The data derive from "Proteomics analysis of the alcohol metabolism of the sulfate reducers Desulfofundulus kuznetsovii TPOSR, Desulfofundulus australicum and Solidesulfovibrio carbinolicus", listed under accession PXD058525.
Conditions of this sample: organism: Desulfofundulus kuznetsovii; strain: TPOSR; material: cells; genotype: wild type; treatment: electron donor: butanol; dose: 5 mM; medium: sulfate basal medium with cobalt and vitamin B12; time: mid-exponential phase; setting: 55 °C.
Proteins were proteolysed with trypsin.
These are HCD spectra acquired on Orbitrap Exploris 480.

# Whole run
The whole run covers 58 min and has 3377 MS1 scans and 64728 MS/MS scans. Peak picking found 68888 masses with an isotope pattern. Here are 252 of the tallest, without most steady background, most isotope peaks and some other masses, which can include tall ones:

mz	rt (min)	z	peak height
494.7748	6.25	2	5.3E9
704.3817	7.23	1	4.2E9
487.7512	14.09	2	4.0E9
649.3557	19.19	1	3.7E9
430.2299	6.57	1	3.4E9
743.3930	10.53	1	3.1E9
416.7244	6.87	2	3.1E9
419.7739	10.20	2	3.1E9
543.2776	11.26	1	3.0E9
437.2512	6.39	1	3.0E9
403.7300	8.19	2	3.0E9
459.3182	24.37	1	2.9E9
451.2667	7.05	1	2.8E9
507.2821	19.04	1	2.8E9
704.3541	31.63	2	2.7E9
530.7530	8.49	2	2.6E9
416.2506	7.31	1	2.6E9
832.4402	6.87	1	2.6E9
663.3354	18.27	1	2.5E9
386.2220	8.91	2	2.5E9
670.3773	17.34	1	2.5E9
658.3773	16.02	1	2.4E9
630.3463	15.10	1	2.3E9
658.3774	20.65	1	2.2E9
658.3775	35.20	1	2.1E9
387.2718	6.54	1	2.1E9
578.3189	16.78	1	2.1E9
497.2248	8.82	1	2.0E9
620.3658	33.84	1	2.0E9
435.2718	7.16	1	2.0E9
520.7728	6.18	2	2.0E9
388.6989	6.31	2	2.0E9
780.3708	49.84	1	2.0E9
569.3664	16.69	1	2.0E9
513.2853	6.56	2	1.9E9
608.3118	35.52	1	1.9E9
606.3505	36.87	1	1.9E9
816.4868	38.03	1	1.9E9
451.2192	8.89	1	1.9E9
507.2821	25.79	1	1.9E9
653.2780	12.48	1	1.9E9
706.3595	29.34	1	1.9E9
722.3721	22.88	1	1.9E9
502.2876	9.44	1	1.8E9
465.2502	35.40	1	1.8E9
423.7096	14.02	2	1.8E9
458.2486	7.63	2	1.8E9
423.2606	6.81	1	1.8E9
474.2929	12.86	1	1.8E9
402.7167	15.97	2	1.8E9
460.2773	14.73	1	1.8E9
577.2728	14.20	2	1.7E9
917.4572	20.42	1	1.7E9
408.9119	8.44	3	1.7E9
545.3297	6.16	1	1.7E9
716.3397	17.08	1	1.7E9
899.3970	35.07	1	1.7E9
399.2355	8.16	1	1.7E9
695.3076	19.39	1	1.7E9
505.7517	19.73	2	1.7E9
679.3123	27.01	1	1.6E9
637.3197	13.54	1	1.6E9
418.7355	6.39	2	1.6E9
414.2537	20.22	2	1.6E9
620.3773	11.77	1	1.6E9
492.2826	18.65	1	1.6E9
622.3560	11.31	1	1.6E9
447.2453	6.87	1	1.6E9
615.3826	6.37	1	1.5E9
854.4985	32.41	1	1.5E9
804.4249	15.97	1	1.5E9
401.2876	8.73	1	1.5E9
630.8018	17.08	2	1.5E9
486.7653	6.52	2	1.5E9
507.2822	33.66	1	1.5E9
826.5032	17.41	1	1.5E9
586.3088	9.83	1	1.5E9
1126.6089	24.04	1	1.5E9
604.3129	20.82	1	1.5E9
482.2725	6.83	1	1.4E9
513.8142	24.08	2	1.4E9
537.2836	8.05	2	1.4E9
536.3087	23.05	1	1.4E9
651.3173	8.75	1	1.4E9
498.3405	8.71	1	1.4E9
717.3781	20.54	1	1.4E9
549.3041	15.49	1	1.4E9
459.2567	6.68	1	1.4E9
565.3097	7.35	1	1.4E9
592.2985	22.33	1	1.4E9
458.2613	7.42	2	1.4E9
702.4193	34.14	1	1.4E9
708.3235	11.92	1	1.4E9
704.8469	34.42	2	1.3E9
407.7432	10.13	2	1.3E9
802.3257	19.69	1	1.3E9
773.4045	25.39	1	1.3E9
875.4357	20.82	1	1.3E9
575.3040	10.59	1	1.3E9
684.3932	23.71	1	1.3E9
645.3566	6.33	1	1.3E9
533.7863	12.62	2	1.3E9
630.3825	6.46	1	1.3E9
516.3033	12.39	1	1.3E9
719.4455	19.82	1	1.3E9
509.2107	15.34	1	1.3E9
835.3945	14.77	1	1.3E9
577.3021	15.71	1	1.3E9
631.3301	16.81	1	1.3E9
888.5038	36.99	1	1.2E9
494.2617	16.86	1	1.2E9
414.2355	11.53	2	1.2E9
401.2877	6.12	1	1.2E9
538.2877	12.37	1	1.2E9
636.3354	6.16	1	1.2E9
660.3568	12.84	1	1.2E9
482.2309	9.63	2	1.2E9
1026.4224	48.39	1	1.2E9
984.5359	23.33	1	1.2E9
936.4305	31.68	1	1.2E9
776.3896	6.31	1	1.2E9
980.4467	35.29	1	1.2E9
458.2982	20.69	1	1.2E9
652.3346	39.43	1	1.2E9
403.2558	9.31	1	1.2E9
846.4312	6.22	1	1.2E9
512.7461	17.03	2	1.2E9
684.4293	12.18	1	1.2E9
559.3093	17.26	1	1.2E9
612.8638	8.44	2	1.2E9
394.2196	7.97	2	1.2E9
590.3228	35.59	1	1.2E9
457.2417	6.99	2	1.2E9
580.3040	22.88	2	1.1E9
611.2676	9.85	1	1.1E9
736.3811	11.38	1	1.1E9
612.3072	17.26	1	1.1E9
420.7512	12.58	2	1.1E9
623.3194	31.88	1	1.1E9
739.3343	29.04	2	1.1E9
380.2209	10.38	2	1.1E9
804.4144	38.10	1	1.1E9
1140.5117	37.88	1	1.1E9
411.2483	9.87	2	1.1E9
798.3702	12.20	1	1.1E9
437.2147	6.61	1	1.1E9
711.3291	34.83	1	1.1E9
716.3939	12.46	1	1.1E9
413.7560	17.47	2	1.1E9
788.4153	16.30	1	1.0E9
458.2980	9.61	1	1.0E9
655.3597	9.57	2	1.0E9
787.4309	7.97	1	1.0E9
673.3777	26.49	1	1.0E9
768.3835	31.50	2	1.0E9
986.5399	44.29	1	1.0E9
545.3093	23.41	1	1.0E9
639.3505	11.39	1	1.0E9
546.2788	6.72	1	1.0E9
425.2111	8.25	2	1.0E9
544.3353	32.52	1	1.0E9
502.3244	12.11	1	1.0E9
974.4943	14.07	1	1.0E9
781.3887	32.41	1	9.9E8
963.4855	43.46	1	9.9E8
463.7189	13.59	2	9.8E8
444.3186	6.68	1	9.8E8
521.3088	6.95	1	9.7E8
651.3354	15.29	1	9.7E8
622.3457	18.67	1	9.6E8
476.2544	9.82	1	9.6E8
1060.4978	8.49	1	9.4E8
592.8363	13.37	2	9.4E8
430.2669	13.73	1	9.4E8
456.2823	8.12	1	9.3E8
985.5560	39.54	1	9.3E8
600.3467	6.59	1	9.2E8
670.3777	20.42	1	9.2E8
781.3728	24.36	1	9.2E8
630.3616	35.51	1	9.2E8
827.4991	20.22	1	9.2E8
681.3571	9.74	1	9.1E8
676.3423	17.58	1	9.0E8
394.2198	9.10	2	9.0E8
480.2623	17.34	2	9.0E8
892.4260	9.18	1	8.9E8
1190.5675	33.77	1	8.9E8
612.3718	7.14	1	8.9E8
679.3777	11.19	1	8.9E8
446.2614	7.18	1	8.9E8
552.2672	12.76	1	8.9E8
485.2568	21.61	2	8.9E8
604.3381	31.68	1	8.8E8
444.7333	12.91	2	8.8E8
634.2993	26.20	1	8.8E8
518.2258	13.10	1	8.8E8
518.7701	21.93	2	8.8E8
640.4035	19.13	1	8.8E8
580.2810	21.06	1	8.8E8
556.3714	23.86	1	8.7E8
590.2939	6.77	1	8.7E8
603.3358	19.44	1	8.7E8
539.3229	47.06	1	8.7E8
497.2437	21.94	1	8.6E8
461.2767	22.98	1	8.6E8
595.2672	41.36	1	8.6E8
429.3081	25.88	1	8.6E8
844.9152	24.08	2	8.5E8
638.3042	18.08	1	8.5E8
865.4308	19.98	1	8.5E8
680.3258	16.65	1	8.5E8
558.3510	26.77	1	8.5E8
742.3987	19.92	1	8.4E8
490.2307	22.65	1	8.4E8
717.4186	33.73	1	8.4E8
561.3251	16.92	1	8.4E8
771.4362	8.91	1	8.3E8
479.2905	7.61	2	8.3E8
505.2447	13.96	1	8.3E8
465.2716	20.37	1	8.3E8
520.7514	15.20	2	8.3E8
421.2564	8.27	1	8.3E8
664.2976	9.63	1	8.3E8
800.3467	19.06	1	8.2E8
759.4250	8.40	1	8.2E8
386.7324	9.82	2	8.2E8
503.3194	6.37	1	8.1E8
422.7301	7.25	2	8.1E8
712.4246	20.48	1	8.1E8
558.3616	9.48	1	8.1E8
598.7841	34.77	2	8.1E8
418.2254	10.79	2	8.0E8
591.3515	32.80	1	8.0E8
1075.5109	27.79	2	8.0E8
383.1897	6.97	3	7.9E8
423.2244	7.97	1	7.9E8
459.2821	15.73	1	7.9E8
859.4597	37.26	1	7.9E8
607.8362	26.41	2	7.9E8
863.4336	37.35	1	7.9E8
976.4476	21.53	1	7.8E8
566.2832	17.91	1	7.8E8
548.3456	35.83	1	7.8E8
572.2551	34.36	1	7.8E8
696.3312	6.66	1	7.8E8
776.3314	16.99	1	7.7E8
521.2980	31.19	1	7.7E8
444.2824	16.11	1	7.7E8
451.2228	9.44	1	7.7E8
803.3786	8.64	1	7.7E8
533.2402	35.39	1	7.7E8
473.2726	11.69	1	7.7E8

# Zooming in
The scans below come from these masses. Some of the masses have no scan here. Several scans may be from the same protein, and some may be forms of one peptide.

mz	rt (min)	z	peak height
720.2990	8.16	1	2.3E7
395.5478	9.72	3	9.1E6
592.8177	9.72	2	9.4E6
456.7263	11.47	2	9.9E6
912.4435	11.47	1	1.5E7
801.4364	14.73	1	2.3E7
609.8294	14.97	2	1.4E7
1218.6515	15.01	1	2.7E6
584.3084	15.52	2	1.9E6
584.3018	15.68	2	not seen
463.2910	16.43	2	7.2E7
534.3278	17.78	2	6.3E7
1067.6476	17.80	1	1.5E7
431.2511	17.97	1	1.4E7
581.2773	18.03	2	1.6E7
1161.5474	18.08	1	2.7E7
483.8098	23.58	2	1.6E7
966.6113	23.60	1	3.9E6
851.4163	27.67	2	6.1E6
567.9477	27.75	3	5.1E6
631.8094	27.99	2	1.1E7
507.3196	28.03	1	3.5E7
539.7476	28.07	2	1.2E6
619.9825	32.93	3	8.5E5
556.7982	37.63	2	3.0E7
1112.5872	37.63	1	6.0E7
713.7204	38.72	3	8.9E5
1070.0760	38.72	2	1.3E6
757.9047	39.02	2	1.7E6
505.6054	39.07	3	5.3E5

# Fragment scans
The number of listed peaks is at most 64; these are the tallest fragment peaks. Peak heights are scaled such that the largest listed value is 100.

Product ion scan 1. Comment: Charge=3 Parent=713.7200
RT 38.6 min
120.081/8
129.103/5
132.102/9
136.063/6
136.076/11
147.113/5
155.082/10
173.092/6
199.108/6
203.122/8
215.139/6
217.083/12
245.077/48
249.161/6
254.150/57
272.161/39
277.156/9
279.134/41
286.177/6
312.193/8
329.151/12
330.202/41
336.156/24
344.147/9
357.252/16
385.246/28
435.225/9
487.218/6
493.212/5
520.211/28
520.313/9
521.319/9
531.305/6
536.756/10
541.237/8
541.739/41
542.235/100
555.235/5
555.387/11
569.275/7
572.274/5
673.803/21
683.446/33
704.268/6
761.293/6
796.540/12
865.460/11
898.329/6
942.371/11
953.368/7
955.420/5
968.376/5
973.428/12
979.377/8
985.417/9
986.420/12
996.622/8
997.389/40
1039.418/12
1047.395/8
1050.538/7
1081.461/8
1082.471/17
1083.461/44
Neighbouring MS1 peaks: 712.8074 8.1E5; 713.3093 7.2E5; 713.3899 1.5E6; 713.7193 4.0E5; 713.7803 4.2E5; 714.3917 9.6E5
ID: MVTSPDEAAAVAAEIGAPVVIK
Confidence: strong
Source protein: Succinate--CoA ligase [ADP-forming] subunit beta (sucC, A0A1M6BK30, Desulfofundulus thermosubterraneus)
Ions assigned: 683.45 [y7], 973.43 [b10], 796.54 [y8], 555.39 [y5], 996.62 [y10], 203.12 [a2], 955.42 [b10-H2O], 147.11 [y1], 129.10 [y1-H2O]

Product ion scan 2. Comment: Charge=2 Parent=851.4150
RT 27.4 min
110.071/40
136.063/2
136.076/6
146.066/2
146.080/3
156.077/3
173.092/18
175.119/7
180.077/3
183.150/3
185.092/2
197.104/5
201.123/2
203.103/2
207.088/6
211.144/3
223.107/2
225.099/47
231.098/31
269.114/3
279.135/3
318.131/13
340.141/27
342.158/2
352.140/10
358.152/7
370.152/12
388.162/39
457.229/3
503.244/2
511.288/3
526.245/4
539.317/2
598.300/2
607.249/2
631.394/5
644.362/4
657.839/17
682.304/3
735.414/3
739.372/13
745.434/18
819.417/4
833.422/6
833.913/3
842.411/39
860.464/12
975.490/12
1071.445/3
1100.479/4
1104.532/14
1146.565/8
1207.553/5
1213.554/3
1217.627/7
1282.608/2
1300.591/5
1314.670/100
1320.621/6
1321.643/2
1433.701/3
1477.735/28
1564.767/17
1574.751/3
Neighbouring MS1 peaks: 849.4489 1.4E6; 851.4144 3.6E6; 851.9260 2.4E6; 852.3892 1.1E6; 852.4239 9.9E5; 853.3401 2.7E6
ID: HSYPIEDDNPFIVR
Confidence: very strong
Source protein: Formate dehydrogenase (NADP) alpha subunit (SAMN02745218_01096, A0A1M4XH19, Desulfofundulus australicus)
Ions assigned: 1314.67 [y11], 225.10 [b2], 110.07 [H immonium], 842.41 [parent-H2O 2+], 388.16 [b3], 1477.74 [y12], 745.43 [y6], 657.84 [y11 2+], 1564.77 [y13], 1104.53 [y9], 739.37 [y12 2+], 370.15 [b3-H2O], 860.46 [y7], 975.49 [y8], 1217.63 [y10], 175.12 [y1], 207.09 [b2-H2O], 136.08 [Y immonium], 631.39 [y5], 197.10 [a2], 183.15 [int(PI-CO)], 1071.45 [b9], 211.14 [int(PI)], 598.30 [b5]

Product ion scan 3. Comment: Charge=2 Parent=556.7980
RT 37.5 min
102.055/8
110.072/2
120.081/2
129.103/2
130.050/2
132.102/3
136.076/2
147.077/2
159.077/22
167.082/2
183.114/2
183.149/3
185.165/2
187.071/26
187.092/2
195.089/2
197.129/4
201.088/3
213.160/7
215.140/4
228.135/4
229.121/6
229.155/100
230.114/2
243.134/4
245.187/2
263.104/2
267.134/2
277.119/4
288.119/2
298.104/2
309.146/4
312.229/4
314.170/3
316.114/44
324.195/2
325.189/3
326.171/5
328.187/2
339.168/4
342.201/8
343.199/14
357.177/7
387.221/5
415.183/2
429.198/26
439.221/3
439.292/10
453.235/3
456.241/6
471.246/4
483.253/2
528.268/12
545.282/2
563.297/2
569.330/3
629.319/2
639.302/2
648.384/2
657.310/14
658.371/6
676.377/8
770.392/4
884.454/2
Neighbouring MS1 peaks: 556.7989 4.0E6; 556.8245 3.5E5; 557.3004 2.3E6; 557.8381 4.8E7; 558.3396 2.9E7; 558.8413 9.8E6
ID: DAELVEINPL
Confidence: very strong
Source protein: Succinate--CoA ligase [ADP-forming] subunit beta (sucC, A0A1M6BK30, Desulfofundulus thermosubterraneus)
Ions assigned: 229.16 [y2], 316.11 [b3], 187.07 [b2], 429.20 [b4], 159.08 [a2], 657.31 [b6], 343.20 [y3], 528.27 [b5], 102.06 [E immonium], 342.20 [int(ELV)], 213.16 [int(LV)], 357.18 [int(EIN)], 326.17 [y3-NH3], 339.17 [int(EIN-H2O)], 243.13 [int(EL)], 770.39 [b7], 228.14 [int(IN)], 215.14 [int(EL-CO)], 471.25 [int(ELVE)], 132.10 [y1], 201.09 [int(AE)], 325.19 [y3-H2O], 314.17 [int(AEL)], 185.17 [int(LV-CO)], 288.12 [a3], 639.30 [b6-H2O], 298.10 [b3-H2O], 629.32 [a6]

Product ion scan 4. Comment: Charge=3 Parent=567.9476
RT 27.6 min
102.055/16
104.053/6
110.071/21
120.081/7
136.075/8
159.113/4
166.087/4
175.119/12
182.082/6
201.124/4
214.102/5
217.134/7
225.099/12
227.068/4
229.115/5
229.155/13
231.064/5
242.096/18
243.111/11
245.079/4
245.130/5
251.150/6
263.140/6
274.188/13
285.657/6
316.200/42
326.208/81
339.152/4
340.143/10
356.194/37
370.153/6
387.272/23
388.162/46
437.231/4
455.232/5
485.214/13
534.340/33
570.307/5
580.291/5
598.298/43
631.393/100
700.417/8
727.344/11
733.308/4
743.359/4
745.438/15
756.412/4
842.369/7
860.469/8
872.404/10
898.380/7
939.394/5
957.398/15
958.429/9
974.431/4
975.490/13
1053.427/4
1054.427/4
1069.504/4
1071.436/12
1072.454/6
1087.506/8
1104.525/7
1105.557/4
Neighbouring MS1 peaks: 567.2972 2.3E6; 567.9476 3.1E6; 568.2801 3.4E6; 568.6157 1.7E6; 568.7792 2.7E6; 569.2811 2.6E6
Same neutral mass as scan 2, in a different charge state and at about the same time. The peaks in common include that scan's b5, b9, y1, y5, y6, y7, y8 and y9.
ID: HSYPIEDDNPFIVR
Confidence: very strong
Source protein: Formate dehydrogenase (NADP) alpha subunit (SAMN02745218_01096, A0A1M4XH19, Desulfofundulus australicus)
Ions assigned: 631.39 [y5], 388.16 [b3], 598.30 [b5], 316.20 [y5 2+], 534.34 [y4], 387.27 [y3], 110.07 [H immonium], 102.06 [E immonium], 745.44 [y6], 957.40 [b8], 274.19 [y2], 975.49 [y8], 485.21 [b4], 225.10 [b2], 1071.44 [b9], 175.12 [y1], 727.34 [b6], 243.11 [b4 2+], 1087.51 [y9-NH3], 860.47 [y7], 136.08 [Y immonium], 120.08 [F immonium], 842.37 [b7], 1104.53 [y9], 217.13 [int(PF-CO)], 370.15 [b3-H2O], 570.31 [a5], 245.13 [int(PF)], 580.29 [b5-H2O], 939.39 [b8-H2O], 1054.43 [b9-H2O iso1], 245.08 [int(ED)], 227.07 [int(ED-H2O)], 1053.43 [b9-H2O]

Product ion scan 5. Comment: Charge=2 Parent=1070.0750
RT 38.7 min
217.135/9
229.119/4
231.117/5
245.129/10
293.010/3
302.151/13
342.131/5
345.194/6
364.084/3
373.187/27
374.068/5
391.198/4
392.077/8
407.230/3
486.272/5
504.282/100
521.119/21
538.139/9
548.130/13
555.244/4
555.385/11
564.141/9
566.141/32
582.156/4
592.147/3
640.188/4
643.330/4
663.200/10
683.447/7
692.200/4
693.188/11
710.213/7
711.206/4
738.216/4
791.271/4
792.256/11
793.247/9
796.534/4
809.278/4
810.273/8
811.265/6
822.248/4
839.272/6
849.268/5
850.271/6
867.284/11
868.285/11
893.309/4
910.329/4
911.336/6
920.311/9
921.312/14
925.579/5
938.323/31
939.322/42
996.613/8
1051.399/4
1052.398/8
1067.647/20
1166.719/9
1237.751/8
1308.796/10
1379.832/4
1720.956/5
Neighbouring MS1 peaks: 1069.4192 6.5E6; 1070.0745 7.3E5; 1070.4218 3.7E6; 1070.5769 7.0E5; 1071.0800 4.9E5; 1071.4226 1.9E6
The same neutral mass as scan 1, in a different charge state and at about the same time. The peaks in common include scan 1's y5, y7, y8 and y10.
ID: MVTSPDEAAAVAAEIGAPVVIK
Confidence: strong
Source protein: Succinate--CoA ligase [ADP-forming] subunit beta (sucC, A0A1M6BK30, Desulfofundulus thermosubterraneus)
Ions assigned: 1067.65 [y11], 555.39 [y5], 1308.80 [y14], 1166.72 [y12], 996.61 [y10], 1237.75 [y13], 683.45 [y7], 1720.96 [y18], 925.58 [y9], 231.12 [b2], 796.53 [y8], 1379.83 [y15]

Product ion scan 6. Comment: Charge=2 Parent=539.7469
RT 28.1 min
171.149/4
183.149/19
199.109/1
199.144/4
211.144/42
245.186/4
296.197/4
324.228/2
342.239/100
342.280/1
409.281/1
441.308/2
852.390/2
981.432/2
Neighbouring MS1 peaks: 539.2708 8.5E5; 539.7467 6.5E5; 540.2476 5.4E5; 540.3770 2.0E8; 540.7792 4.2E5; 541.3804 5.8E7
ID: PEGEWFGEK
Confidence: moderate
Source protein: Nicotinate phosphoribosyltransferase (SAMN02745219_02873, A0A1M6KG07, Desulfofundulus thermosubterraneus), if the peptide is right
Ions assigned: 852.39 [y7], 981.43 [y8], 199.11 [a2]

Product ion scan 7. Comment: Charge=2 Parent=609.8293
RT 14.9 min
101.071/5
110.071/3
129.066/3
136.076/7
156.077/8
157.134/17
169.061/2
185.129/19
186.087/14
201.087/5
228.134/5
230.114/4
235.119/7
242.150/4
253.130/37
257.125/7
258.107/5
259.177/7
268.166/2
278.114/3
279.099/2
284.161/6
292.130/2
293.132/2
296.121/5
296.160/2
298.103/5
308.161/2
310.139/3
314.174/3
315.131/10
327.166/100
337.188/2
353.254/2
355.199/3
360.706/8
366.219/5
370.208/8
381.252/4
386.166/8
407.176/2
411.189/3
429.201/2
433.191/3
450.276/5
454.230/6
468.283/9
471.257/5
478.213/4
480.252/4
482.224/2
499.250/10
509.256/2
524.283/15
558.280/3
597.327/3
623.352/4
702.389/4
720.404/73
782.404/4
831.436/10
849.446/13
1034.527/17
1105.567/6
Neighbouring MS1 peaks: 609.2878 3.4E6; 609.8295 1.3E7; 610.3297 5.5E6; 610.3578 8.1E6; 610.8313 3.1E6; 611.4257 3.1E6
ID: LAGQEPVGTLPH
Confidence: very strong
Source protein: Nicotinate phosphoribosyltransferase (SAMN02745219_02873, A0A1M6KG07, Desulfofundulus thermosubterraneus)
Ions assigned: 720.40 [y7], 253.13 [y2], 185.13 [b2], 1034.53 [y10], 157.13 [a2], 524.28 [y5], 186.09 [int(GQ)], 849.45 [y8], 499.25 [b5], 831.44 [y8-H2O], 315.13 [int(GQE)], 468.28 [int(PVGTL)], 370.21 [b4], 386.17 [int(AGQE)], 156.08 [y1], 360.71 [y7 2+], 235.12 [y2-H2O], 257.13 [int(AGQ)], 454.23 [int(QEPV)], 1105.57 [y11], 101.07 [Q immonium], 258.11 [int(QE)], 471.26 [a5], 702.39 [y7-H2O], 623.35 [y6], 230.11 [int(QE-CO)], 242.15 [b3], 480.25 [y9-H2O 2+], 355.20 [int(PVGT)], 110.07 [H immonium], 129.07 [int(AG)], 482.22 [b5-NH3], 509.26 [y10-NH3 2+]

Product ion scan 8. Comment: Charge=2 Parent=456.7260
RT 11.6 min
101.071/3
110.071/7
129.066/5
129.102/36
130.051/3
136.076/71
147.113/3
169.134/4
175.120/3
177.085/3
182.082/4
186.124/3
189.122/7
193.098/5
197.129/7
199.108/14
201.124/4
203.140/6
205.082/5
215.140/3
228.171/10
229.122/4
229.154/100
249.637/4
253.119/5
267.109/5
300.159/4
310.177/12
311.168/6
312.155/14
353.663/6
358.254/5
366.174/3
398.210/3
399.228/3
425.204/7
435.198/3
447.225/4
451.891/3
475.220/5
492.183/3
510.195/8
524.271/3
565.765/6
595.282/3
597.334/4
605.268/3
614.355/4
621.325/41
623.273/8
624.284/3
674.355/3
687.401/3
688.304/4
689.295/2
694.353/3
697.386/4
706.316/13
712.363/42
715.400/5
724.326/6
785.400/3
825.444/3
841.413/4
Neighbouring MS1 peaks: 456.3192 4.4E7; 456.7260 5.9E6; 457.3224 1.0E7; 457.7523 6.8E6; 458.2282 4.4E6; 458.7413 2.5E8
ID: AGYPVDYK
Confidence: very strong
Source protein: Global transcriptional regulator CodY (codY, A0A1M6EYE4, Desulfofundulus thermosubterraneus)
Ions assigned: 136.08 [Y immonium], 621.33 [y5], 129.10 [y1-H2O], 312.16 [int(PVD)], 310.18 [y2], 425.20 [y3], 311.17 [y5 2+], 129.07 [b2], 475.22 [int(YPVD)], 841.41 [y7], 524.27 [y4], 101.07 [a2], 147.11 [y1]

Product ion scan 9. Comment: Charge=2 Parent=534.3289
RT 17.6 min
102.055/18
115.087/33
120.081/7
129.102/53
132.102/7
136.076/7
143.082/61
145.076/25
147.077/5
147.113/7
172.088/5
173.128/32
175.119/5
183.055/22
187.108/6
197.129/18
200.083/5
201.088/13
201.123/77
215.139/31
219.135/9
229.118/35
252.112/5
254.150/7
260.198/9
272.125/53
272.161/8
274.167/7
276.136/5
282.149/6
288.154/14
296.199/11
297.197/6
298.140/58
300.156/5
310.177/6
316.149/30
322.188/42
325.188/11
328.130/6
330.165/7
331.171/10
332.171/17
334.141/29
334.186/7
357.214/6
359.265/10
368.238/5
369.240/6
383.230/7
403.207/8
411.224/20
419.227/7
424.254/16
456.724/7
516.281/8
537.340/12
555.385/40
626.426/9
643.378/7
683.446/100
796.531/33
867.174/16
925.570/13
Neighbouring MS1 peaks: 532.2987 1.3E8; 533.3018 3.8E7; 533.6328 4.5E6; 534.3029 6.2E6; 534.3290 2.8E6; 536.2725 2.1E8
Relative to scan 5, the neutral mass is about 1071.49 Da lighter. The peaks in common include that scan's y5, y7, y8 and y9.
ID: AAEIGAPVVIK
Confidence: very strong
Source protein: Succinate--CoA ligase [ADP-forming] subunit beta (sucC, A0A1M6BK30, Desulfofundulus thermosubterraneus)
Ions assigned: 683.45 [y7], 143.08 [b2], 129.10 [y1-H2O], 272.13 [b3], 555.39 [y5], 115.09 [a2], 796.53 [y8], 102.06 [E immonium], 925.57 [y9], 296.20 [int(PVV)], 325.19 [int(GAPV)], 359.27 [y3], 260.20 [y2], 626.43 [y6], 147.11 [y1], 300.16 [int(EIG)]

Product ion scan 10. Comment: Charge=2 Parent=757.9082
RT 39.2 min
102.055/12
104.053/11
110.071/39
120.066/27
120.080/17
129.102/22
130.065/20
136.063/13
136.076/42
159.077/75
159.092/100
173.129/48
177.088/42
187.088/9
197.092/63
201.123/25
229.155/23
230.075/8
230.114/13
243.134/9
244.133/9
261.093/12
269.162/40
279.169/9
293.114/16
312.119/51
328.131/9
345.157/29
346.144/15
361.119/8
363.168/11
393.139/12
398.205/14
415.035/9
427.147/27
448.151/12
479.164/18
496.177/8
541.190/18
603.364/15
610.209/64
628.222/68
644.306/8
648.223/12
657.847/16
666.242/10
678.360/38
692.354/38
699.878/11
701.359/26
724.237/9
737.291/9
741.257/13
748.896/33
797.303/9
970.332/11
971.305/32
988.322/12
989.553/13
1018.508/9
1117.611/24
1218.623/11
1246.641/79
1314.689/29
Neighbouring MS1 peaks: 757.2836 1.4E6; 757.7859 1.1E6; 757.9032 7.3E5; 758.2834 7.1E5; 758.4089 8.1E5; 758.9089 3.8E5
ID: TVGEAVRYIQEHL
Confidence: strong
Source protein: Acyl carrier protein (acpP, A0A1M6ELL9, Desulfofundulus thermosubterraneus)
Ions assigned: 1246.64 [b11], 173.13 [a2], 136.08 [Y immonium], 269.16 [y2], 110.07 [H immonium], 692.35 [b12 2+], 748.90 [parent-H2O 2+], 1314.69 [y11], 201.12 [b2], 1117.61 [b10], 657.85 [y11 2+], 398.21 [y3], 989.55 [b9], 102.06 [E immonium]

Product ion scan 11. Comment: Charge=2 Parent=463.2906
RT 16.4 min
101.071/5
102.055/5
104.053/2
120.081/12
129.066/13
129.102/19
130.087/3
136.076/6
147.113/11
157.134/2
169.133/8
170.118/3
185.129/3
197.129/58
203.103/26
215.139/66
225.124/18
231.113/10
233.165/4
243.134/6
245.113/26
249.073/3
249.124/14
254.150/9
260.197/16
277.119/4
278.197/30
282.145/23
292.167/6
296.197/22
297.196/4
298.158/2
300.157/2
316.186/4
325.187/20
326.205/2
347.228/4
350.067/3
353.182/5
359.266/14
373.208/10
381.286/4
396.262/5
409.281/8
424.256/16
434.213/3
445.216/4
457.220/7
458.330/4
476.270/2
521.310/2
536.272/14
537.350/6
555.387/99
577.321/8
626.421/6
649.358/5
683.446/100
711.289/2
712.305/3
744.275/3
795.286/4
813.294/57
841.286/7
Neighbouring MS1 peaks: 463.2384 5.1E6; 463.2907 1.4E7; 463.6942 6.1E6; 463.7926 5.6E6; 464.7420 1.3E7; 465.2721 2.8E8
Against scan 9, this peptide measures about 142.08 Da lighter. Recurring here: scan 9's y1, y2, y3, y5, y6 and y7.
ID: EIGAPVVIK
Confidence: very strong
Source protein: Succinate--CoA ligase [ADP-forming] subunit beta (sucC, A0A1M6BK30, Desulfofundulus thermosubterraneus)
Ions assigned: 683.45 [y7], 555.39 [y5], 215.14 [a2], 197.13 [int(PV)], 278.20 [y5 2+], 282.15 [b3-H2O], 296.20 [int(PVV)], 325.19 [int(GAPV)], 129.10 [y1-H2O], 225.12 [b2-H2O], 260.20 [y2], 359.27 [y3], 129.07 [int(GA)], 147.11 [y1], 409.28 [int(PVVI)], 169.13 [int(PV-CO)], 243.13 [b2], 626.42 [y6], 101.07 [int(GA-CO)], 353.18 [b4-H2O], 102.06 [a1], 458.33 [y4], 130.09 [y1-NH3], 300.16 [b3]

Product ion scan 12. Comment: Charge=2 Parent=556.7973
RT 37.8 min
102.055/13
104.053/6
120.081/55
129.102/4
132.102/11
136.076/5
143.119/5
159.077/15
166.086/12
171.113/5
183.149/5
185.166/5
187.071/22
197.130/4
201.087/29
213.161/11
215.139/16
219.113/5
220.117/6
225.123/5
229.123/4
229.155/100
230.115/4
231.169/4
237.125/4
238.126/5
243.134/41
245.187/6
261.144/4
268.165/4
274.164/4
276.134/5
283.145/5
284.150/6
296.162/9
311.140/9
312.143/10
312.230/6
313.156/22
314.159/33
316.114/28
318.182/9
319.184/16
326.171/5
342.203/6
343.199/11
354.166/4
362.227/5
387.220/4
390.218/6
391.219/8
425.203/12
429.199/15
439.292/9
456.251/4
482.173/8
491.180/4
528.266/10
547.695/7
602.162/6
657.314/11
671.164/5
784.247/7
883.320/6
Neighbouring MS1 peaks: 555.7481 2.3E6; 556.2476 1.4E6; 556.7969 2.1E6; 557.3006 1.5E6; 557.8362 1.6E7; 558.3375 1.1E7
Same precursor as scan 3 and at about the same time. The peaks in common include scan 3's b2, b3, b4, b5, b6, y1, y2 and y3.
ID: DAELVEINPL
Confidence: very strong
Source protein: Succinate--CoA ligase [ADP-forming] subunit beta (sucC, A0A1M6BK30, Desulfofundulus thermosubterraneus)
Ions assigned: 229.16 [y2], 316.11 [b3], 187.07 [b2], 159.08 [a2], 429.20 [b4], 102.06 [E immonium], 657.31 [b6], 132.10 [y1], 343.20 [y3], 528.27 [b5], 342.20 [int(ELV)], 326.17 [y3-NH3]

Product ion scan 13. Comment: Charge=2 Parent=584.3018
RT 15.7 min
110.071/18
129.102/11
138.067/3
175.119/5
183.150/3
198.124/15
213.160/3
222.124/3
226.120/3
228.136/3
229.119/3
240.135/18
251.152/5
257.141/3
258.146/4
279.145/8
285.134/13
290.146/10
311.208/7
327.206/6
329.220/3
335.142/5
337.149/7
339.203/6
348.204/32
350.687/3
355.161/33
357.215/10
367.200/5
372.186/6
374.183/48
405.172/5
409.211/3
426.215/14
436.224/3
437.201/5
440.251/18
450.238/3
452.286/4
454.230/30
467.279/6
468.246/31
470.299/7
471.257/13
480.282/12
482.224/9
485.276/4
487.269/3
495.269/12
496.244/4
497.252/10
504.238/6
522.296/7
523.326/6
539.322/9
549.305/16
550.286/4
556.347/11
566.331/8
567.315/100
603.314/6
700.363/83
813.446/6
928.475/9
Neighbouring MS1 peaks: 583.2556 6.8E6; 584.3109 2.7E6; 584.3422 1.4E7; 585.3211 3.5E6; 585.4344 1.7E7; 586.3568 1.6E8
ID: [-17.0265]-QKDLPVVDDR
Confidence: strong
Source protein: Succinate--CoA ligase [ADP-forming] subunit beta (sucC, A0A1M6BK30, Desulfofundulus thermosubterraneus)
Ions assigned: 700.36 [y6], 355.16 [b3], 468.25 [b4], 240.14 [b2], 440.25 [a4], 290.15 [y2], 497.25 [b9 2+], 357.22 [int(KDL)], 928.48 [y8], 337.15 [b3-H2O], 603.31 [y5], 813.45 [y7], 504.24 [y4], 405.17 [y3], 175.12 [y1], 450.24 [b4-H2O], 222.12 [b2-H2O], 350.69 [y6 2+]

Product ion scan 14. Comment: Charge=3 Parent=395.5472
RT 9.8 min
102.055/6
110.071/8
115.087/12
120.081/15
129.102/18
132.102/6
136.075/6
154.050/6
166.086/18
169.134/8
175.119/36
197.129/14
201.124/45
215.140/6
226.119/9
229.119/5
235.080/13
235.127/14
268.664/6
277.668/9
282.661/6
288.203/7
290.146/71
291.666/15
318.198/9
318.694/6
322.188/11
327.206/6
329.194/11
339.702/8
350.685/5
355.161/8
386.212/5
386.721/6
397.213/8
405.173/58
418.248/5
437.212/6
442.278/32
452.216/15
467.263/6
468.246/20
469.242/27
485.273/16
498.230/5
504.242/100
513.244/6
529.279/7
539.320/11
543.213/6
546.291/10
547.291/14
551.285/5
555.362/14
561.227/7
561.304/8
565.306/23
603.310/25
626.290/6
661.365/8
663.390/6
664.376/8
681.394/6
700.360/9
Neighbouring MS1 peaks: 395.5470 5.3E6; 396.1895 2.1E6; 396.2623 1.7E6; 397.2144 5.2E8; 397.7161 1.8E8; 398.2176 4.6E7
Relative to scan 13, this peptide measures about 17.03 Da heavier. Shared peaks include scan 13's y1, y2, y3, y4, y5, y6 and y6 2+. Moved by the same mass: that scan's b4 to 485.27.
ID: QKDLPVVDDR
Confidence: very strong
Source protein: Succinate--CoA ligase [ADP-forming] subunit beta (sucC, A0A1M6BK30, Desulfofundulus thermosubterraneus)
Ions assigned: 504.24 [y4], 290.15 [y2], 405.17 [y3], 201.12 [int(DL-CO)], 175.12 [y1], 603.31 [y5], 468.25 [b4-NH3], 485.27 [b4], 120.08 [b2-H2O 2+], 291.67 [b5 2+], 197.13 [int(PV)], 700.36 [y6], 355.16 [b3-NH3], 169.13 [int(PV-CO)], 467.26 [b4-H2O], 663.39 [b6-H2O], 681.39 [b6], 282.66 [b5-H2O 2+], 229.12 [int(DL)], 350.69 [y6 2+]

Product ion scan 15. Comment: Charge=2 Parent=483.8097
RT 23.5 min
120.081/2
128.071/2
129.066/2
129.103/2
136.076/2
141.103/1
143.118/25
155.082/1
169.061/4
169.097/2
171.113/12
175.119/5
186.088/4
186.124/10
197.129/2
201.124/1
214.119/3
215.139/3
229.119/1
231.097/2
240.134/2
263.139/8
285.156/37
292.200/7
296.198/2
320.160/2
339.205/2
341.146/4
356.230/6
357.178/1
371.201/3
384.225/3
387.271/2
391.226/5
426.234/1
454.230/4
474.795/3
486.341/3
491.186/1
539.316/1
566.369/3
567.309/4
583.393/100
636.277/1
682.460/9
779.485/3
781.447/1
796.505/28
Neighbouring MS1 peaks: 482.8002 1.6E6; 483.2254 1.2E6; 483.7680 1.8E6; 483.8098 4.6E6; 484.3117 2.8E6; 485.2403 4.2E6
ID: GINVPVVIR
Confidence: very strong
Source protein: Succinate--CoA ligase [ADP-forming] subunit beta (sucC, A0A1M6BK30, Desulfofundulus thermosubterraneus)
Ions assigned: 583.39 [y5], 285.16 [b3], 796.51 [y7], 143.12 [a2], 171.11 [b2], 186.12 [int(NV-CO)], 682.46 [y6], 292.20 [y5 2+], 356.23 [a4], 175.12 [y1], 384.23 [b4], 779.49 [y7-NH3], 486.34 [y4], 566.37 [y5-NH3], 214.12 [int(NV)], 197.13 [int(VP)], 296.20 [int(VPV)], 387.27 [y3]

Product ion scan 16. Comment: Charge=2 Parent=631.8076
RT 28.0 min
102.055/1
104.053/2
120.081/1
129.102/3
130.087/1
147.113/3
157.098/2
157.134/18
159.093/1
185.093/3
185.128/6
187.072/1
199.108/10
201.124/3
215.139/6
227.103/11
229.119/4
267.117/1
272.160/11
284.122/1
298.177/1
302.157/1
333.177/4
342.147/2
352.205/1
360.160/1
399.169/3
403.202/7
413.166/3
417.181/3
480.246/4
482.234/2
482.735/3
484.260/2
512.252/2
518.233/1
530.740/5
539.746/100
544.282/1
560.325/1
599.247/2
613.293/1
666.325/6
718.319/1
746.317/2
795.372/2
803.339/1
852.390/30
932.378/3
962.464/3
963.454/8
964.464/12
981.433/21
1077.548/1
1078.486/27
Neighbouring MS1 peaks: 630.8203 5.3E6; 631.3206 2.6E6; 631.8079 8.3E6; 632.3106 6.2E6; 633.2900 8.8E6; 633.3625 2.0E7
ID: ALPEGEWFGEK
Confidence: very strong
Source protein: Nicotinate phosphoribosyltransferase (SAMN02745219_02873, A0A1M6KG07, Desulfofundulus thermosubterraneus)
Ions assigned: 539.75 [y9 2+], 852.39 [y7], 1078.49 [y9], 981.43 [y8], 157.13 [a2], 227.10 [int(PE)], 199.11 [int(PE-CO)], 666.33 [y5], 185.13 [b2], 530.74 [y9-H2O 2+], 480.25 [y4], 333.18 [y3], 413.17 [int(PEGE)], 147.11 [y1], 129.10 [y1-H2O], 746.32 [int(PEGEWF)], 795.37 [y6], 599.25 [int(PEGEW)], 120.08 [F immonium], 284.12 [int(PEG)], 159.09 [W immonium], 187.07 [int(EG)], 102.06 [E immonium], 130.09 [y1-NH3]

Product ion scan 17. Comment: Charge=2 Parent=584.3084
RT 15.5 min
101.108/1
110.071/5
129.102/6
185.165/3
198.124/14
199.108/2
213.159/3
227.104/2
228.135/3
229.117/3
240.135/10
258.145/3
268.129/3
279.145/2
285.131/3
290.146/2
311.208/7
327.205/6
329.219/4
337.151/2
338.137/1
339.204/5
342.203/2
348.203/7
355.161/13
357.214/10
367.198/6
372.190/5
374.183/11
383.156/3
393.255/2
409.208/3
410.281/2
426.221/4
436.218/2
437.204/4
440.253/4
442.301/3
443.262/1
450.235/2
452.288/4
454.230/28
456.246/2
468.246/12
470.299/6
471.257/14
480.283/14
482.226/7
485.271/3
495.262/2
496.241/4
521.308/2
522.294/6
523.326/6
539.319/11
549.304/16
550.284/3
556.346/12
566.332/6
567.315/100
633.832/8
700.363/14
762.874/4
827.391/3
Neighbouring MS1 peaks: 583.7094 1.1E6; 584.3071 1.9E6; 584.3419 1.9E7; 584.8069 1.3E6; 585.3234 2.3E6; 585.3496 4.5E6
The same precursor as scan 13 and at about the same time. Shared peaks include that scan's b2, b3, b4, y2 and y6.
ID: [-17.0265]-QKDLPVVDDR
Confidence: strong
Source protein: Succinate--CoA ligase [ADP-forming] subunit beta (sucC, A0A1M6BK30, Desulfofundulus thermosubterraneus)
Ions assigned: 700.36 [y6], 355.16 [b3], 468.25 [b4], 240.14 [b2], 440.25 [a4], 337.15 [b3-H2O], 450.24 [b4-H2O], 290.15 [y2], 338.14 [b3-NH3], 101.11 [K immonium]

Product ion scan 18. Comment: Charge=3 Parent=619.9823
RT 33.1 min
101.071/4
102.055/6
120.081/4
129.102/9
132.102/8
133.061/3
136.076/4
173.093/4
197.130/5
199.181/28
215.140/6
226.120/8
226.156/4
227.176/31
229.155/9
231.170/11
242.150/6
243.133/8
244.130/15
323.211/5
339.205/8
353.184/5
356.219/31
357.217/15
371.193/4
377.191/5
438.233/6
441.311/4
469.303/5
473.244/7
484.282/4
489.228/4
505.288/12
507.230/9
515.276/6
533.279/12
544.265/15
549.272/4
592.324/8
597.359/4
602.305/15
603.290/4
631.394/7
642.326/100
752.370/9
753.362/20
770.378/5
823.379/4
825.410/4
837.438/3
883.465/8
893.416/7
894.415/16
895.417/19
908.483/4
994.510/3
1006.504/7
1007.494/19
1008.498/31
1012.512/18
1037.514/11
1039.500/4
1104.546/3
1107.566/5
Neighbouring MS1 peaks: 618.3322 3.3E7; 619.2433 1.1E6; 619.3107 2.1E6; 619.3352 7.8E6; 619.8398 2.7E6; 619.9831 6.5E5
ID: RHSYPIEDDNPFIVR
Confidence: weak
Source protein: Formate dehydrogenase (NADP) alpha subunit (SAMN02745218_01096, A0A1M4XH19, Desulfofundulus australicus), if the peptide is right
Ions assigned: 544.27 [b4], 631.39 [y5], 102.06 [E immonium], 120.08 [F immonium], 136.08 [Y immonium], 1104.55 [y9]

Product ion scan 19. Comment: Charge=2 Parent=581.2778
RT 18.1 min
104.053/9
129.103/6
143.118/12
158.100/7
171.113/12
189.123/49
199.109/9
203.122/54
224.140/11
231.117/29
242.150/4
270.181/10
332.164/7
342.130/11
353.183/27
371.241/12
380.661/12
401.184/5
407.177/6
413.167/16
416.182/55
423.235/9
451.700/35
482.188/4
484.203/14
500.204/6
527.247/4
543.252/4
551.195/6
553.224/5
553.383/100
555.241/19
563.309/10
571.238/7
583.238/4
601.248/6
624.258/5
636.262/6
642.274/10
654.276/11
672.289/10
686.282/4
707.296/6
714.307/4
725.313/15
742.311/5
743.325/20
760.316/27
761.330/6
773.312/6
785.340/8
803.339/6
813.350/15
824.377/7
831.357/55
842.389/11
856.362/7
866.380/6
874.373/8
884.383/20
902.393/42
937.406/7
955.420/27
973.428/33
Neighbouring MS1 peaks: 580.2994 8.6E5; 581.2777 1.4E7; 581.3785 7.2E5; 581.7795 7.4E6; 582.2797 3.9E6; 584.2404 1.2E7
ID: MVTSPDEAAAVA
Confidence: very strong
Source protein: Succinate--CoA ligase [ADP-forming] subunit beta (sucC, A0A1M6BK30, Desulfofundulus thermosubterraneus)
Ions assigned: 831.36 [b8], 203.12 [a2], 189.12 [y2], 902.39 [b9], 973.43 [b10], 231.12 [b2], 760.32 [b7], 955.42 [b10-H2O], 884.38 [b9-H2O], 555.24 [int(PDEAAA)], 413.17 [int(PDEA)], 813.35 [b8-H2O], 484.20 [int(PDEAA)], 171.11 [y2-H2O], 342.13 [int(PDE)], 104.05 [M immonium], 332.16 [b3], 742.31 [b7-H2O], 401.18 [b4-H2O], 242.15 [y3-H2O]

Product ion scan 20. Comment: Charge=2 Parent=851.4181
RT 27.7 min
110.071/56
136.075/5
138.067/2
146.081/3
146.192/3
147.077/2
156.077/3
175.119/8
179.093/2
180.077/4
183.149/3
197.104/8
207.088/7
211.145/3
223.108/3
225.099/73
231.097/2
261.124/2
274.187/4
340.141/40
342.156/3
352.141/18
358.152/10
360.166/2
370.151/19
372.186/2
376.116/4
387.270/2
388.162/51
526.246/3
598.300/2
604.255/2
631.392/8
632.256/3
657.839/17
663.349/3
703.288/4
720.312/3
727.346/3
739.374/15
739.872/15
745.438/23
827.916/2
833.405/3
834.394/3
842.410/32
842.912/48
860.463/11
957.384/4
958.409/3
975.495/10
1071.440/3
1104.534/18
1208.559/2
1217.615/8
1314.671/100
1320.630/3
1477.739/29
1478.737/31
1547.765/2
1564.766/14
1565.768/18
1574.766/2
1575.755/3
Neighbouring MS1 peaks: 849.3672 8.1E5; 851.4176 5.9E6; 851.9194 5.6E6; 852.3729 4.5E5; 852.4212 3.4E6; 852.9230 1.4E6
The same neutral mass as scan 4, in a different charge state and at about the same time. Shared peaks include scan 4's y1, y2, y3, y5, y6, y7, y8 and y9.
ID: HSYPIEDDNPFIVR
Confidence: very strong
Source protein: Formate dehydrogenase (NADP) alpha subunit (SAMN02745218_01096, A0A1M4XH19, Desulfofundulus australicus)
Ions assigned: 1314.67 [y11], 225.10 [b2], 110.07 [H immonium], 388.16 [b3], 842.91 [parent-NH3 2+], 842.41 [parent-H2O 2+], 1478.74 [y12 iso1], 1477.74 [y12], 745.44 [y6], 370.15 [b3-H2O], 1565.77 [y13 iso1], 1104.53 [y9], 657.84 [y11 2+], 739.87 [y12 2+ iso1], 739.37 [y12 2+], 1564.77 [y13], 860.46 [y7], 975.50 [y8], 175.12 [y1], 1217.62 [y10], 631.39 [y5], 197.10 [a2], 207.09 [b2-H2O], 136.08 [Y immonium], 274.19 [y2], 183.15 [int(PI-CO)], 1071.44 [b9], 211.15 [int(PI)], 727.35 [b6], 598.30 [b5], 360.17 [a3], 261.12 [int(YP)], 387.27 [y3]

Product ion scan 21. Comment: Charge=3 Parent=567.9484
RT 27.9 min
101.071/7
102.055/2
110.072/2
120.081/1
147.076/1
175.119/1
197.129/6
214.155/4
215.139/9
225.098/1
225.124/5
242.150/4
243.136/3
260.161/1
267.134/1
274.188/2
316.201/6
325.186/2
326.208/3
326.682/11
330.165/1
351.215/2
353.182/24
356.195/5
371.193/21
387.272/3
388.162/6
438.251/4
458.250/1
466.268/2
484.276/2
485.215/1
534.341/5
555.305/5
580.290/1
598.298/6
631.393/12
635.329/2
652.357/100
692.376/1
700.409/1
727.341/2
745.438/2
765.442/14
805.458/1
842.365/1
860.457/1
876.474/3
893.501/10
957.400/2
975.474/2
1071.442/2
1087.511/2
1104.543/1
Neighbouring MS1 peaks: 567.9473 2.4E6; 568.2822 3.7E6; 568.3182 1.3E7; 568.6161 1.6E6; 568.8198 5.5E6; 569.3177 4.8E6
The same neutral mass as scan 20, at another charge and at about the same time. The peaks in common include that scan's b9, y1, y2, y3, y5, y6, y7 and y9.
ID: HSYPIEDDNPFIVR
Confidence: very strong
Source protein: Formate dehydrogenase (NADP) alpha subunit (SAMN02745218_01096, A0A1M4XH19, Desulfofundulus australicus)
Ions assigned: 631.39 [y5], 388.16 [b3], 316.20 [y5 2+], 598.30 [b5], 534.34 [y4], 387.27 [y3], 102.06 [E immonium], 110.07 [H immonium], 957.40 [b8], 745.44 [y6], 727.34 [b6], 1071.44 [b9], 274.19 [y2], 1087.51 [y9-NH3], 225.10 [b2], 580.29 [b5-H2O], 485.22 [b4], 175.12 [y1], 1104.54 [y9], 842.37 [b7], 860.46 [y7], 120.08 [F immonium]

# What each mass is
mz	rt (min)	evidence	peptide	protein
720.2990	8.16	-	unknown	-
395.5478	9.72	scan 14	QKDLPVVDDR	sucC
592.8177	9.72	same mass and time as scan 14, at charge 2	QKDLPVVDDR	sucC
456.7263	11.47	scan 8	AGYPVDYK	codY
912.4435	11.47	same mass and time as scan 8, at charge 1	AGYPVDYK	codY
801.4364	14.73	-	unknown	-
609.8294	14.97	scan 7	LAGQEPVGTLPH	Nicotinate phosphoribosyltransferase (A0A1M6KG07)
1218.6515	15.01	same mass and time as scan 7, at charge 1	LAGQEPVGTLPH	Nicotinate phosphoribosyltransferase (A0A1M6KG07)
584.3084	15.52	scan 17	[-17.0265]-QKDLPVVDDR	sucC
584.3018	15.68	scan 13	[-17.0265]-QKDLPVVDDR	sucC
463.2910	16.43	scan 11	EIGAPVVIK	sucC
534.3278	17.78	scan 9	AAEIGAPVVIK	sucC
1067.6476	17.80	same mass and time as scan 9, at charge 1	AAEIGAPVVIK	sucC
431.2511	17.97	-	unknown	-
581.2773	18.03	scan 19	MVTSPDEAAAVA	sucC
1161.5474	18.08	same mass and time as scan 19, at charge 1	MVTSPDEAAAVA	sucC
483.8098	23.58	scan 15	GINVPVVIR	sucC
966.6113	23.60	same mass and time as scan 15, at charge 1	GINVPVVIR	sucC
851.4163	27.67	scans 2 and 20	HSYPIEDDNPFIVR	Formate dehydrogenase (NADP) alpha subunit (A0A1M4XH19)
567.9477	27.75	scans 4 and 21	HSYPIEDDNPFIVR	Formate dehydrogenase (NADP) alpha subunit (A0A1M4XH19)
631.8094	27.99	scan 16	ALPEGEWFGEK	Nicotinate phosphoribosyltransferase (A0A1M6KG07)
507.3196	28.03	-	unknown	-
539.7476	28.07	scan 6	PEGEWFGEK (uncertain)	Nicotinate phosphoribosyltransferase (A0A1M6KG07), if the peptide is right
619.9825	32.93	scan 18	RHSYPIEDDNPFIVR (only a guess)	Formate dehydrogenase (NADP) alpha subunit (A0A1M4XH19), if the peptide is right
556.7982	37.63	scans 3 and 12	DAELVEINPL	sucC
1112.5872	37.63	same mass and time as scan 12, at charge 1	DAELVEINPL	sucC
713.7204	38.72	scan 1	MVTSPDEAAAVAAEIGAPVVIK	sucC
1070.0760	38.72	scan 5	MVTSPDEAAAVAAEIGAPVVIK	sucC
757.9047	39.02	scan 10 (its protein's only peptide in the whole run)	TVGEAVRYIQEHL	acpP (rests on one peptide)
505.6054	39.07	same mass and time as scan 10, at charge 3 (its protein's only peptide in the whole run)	TVGEAVRYIQEHL	acpP (rests on one peptide)

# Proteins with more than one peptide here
- Scans 1, 3, 5, 9, 11, 12, 13, 14, 15, 17 and 19: 7 peptides of Succinate--CoA ligase [ADP-forming] subunit beta (sucC, A0A1M6BK30, Desulfofundulus thermosubterraneus). These scans cover residues 24-45, 181-190, 214-223 and 324-332 of its 371 residues.
- Scans 7 and 16: 2 peptides of Nicotinate phosphoribosyltransferase (SAMN02745219_02873, A0A1M6KG07, Desulfofundulus thermosubterraneus). These scans cover residues 90-100 and 182-193 of its 347 residues. Scan 6 may belong here too.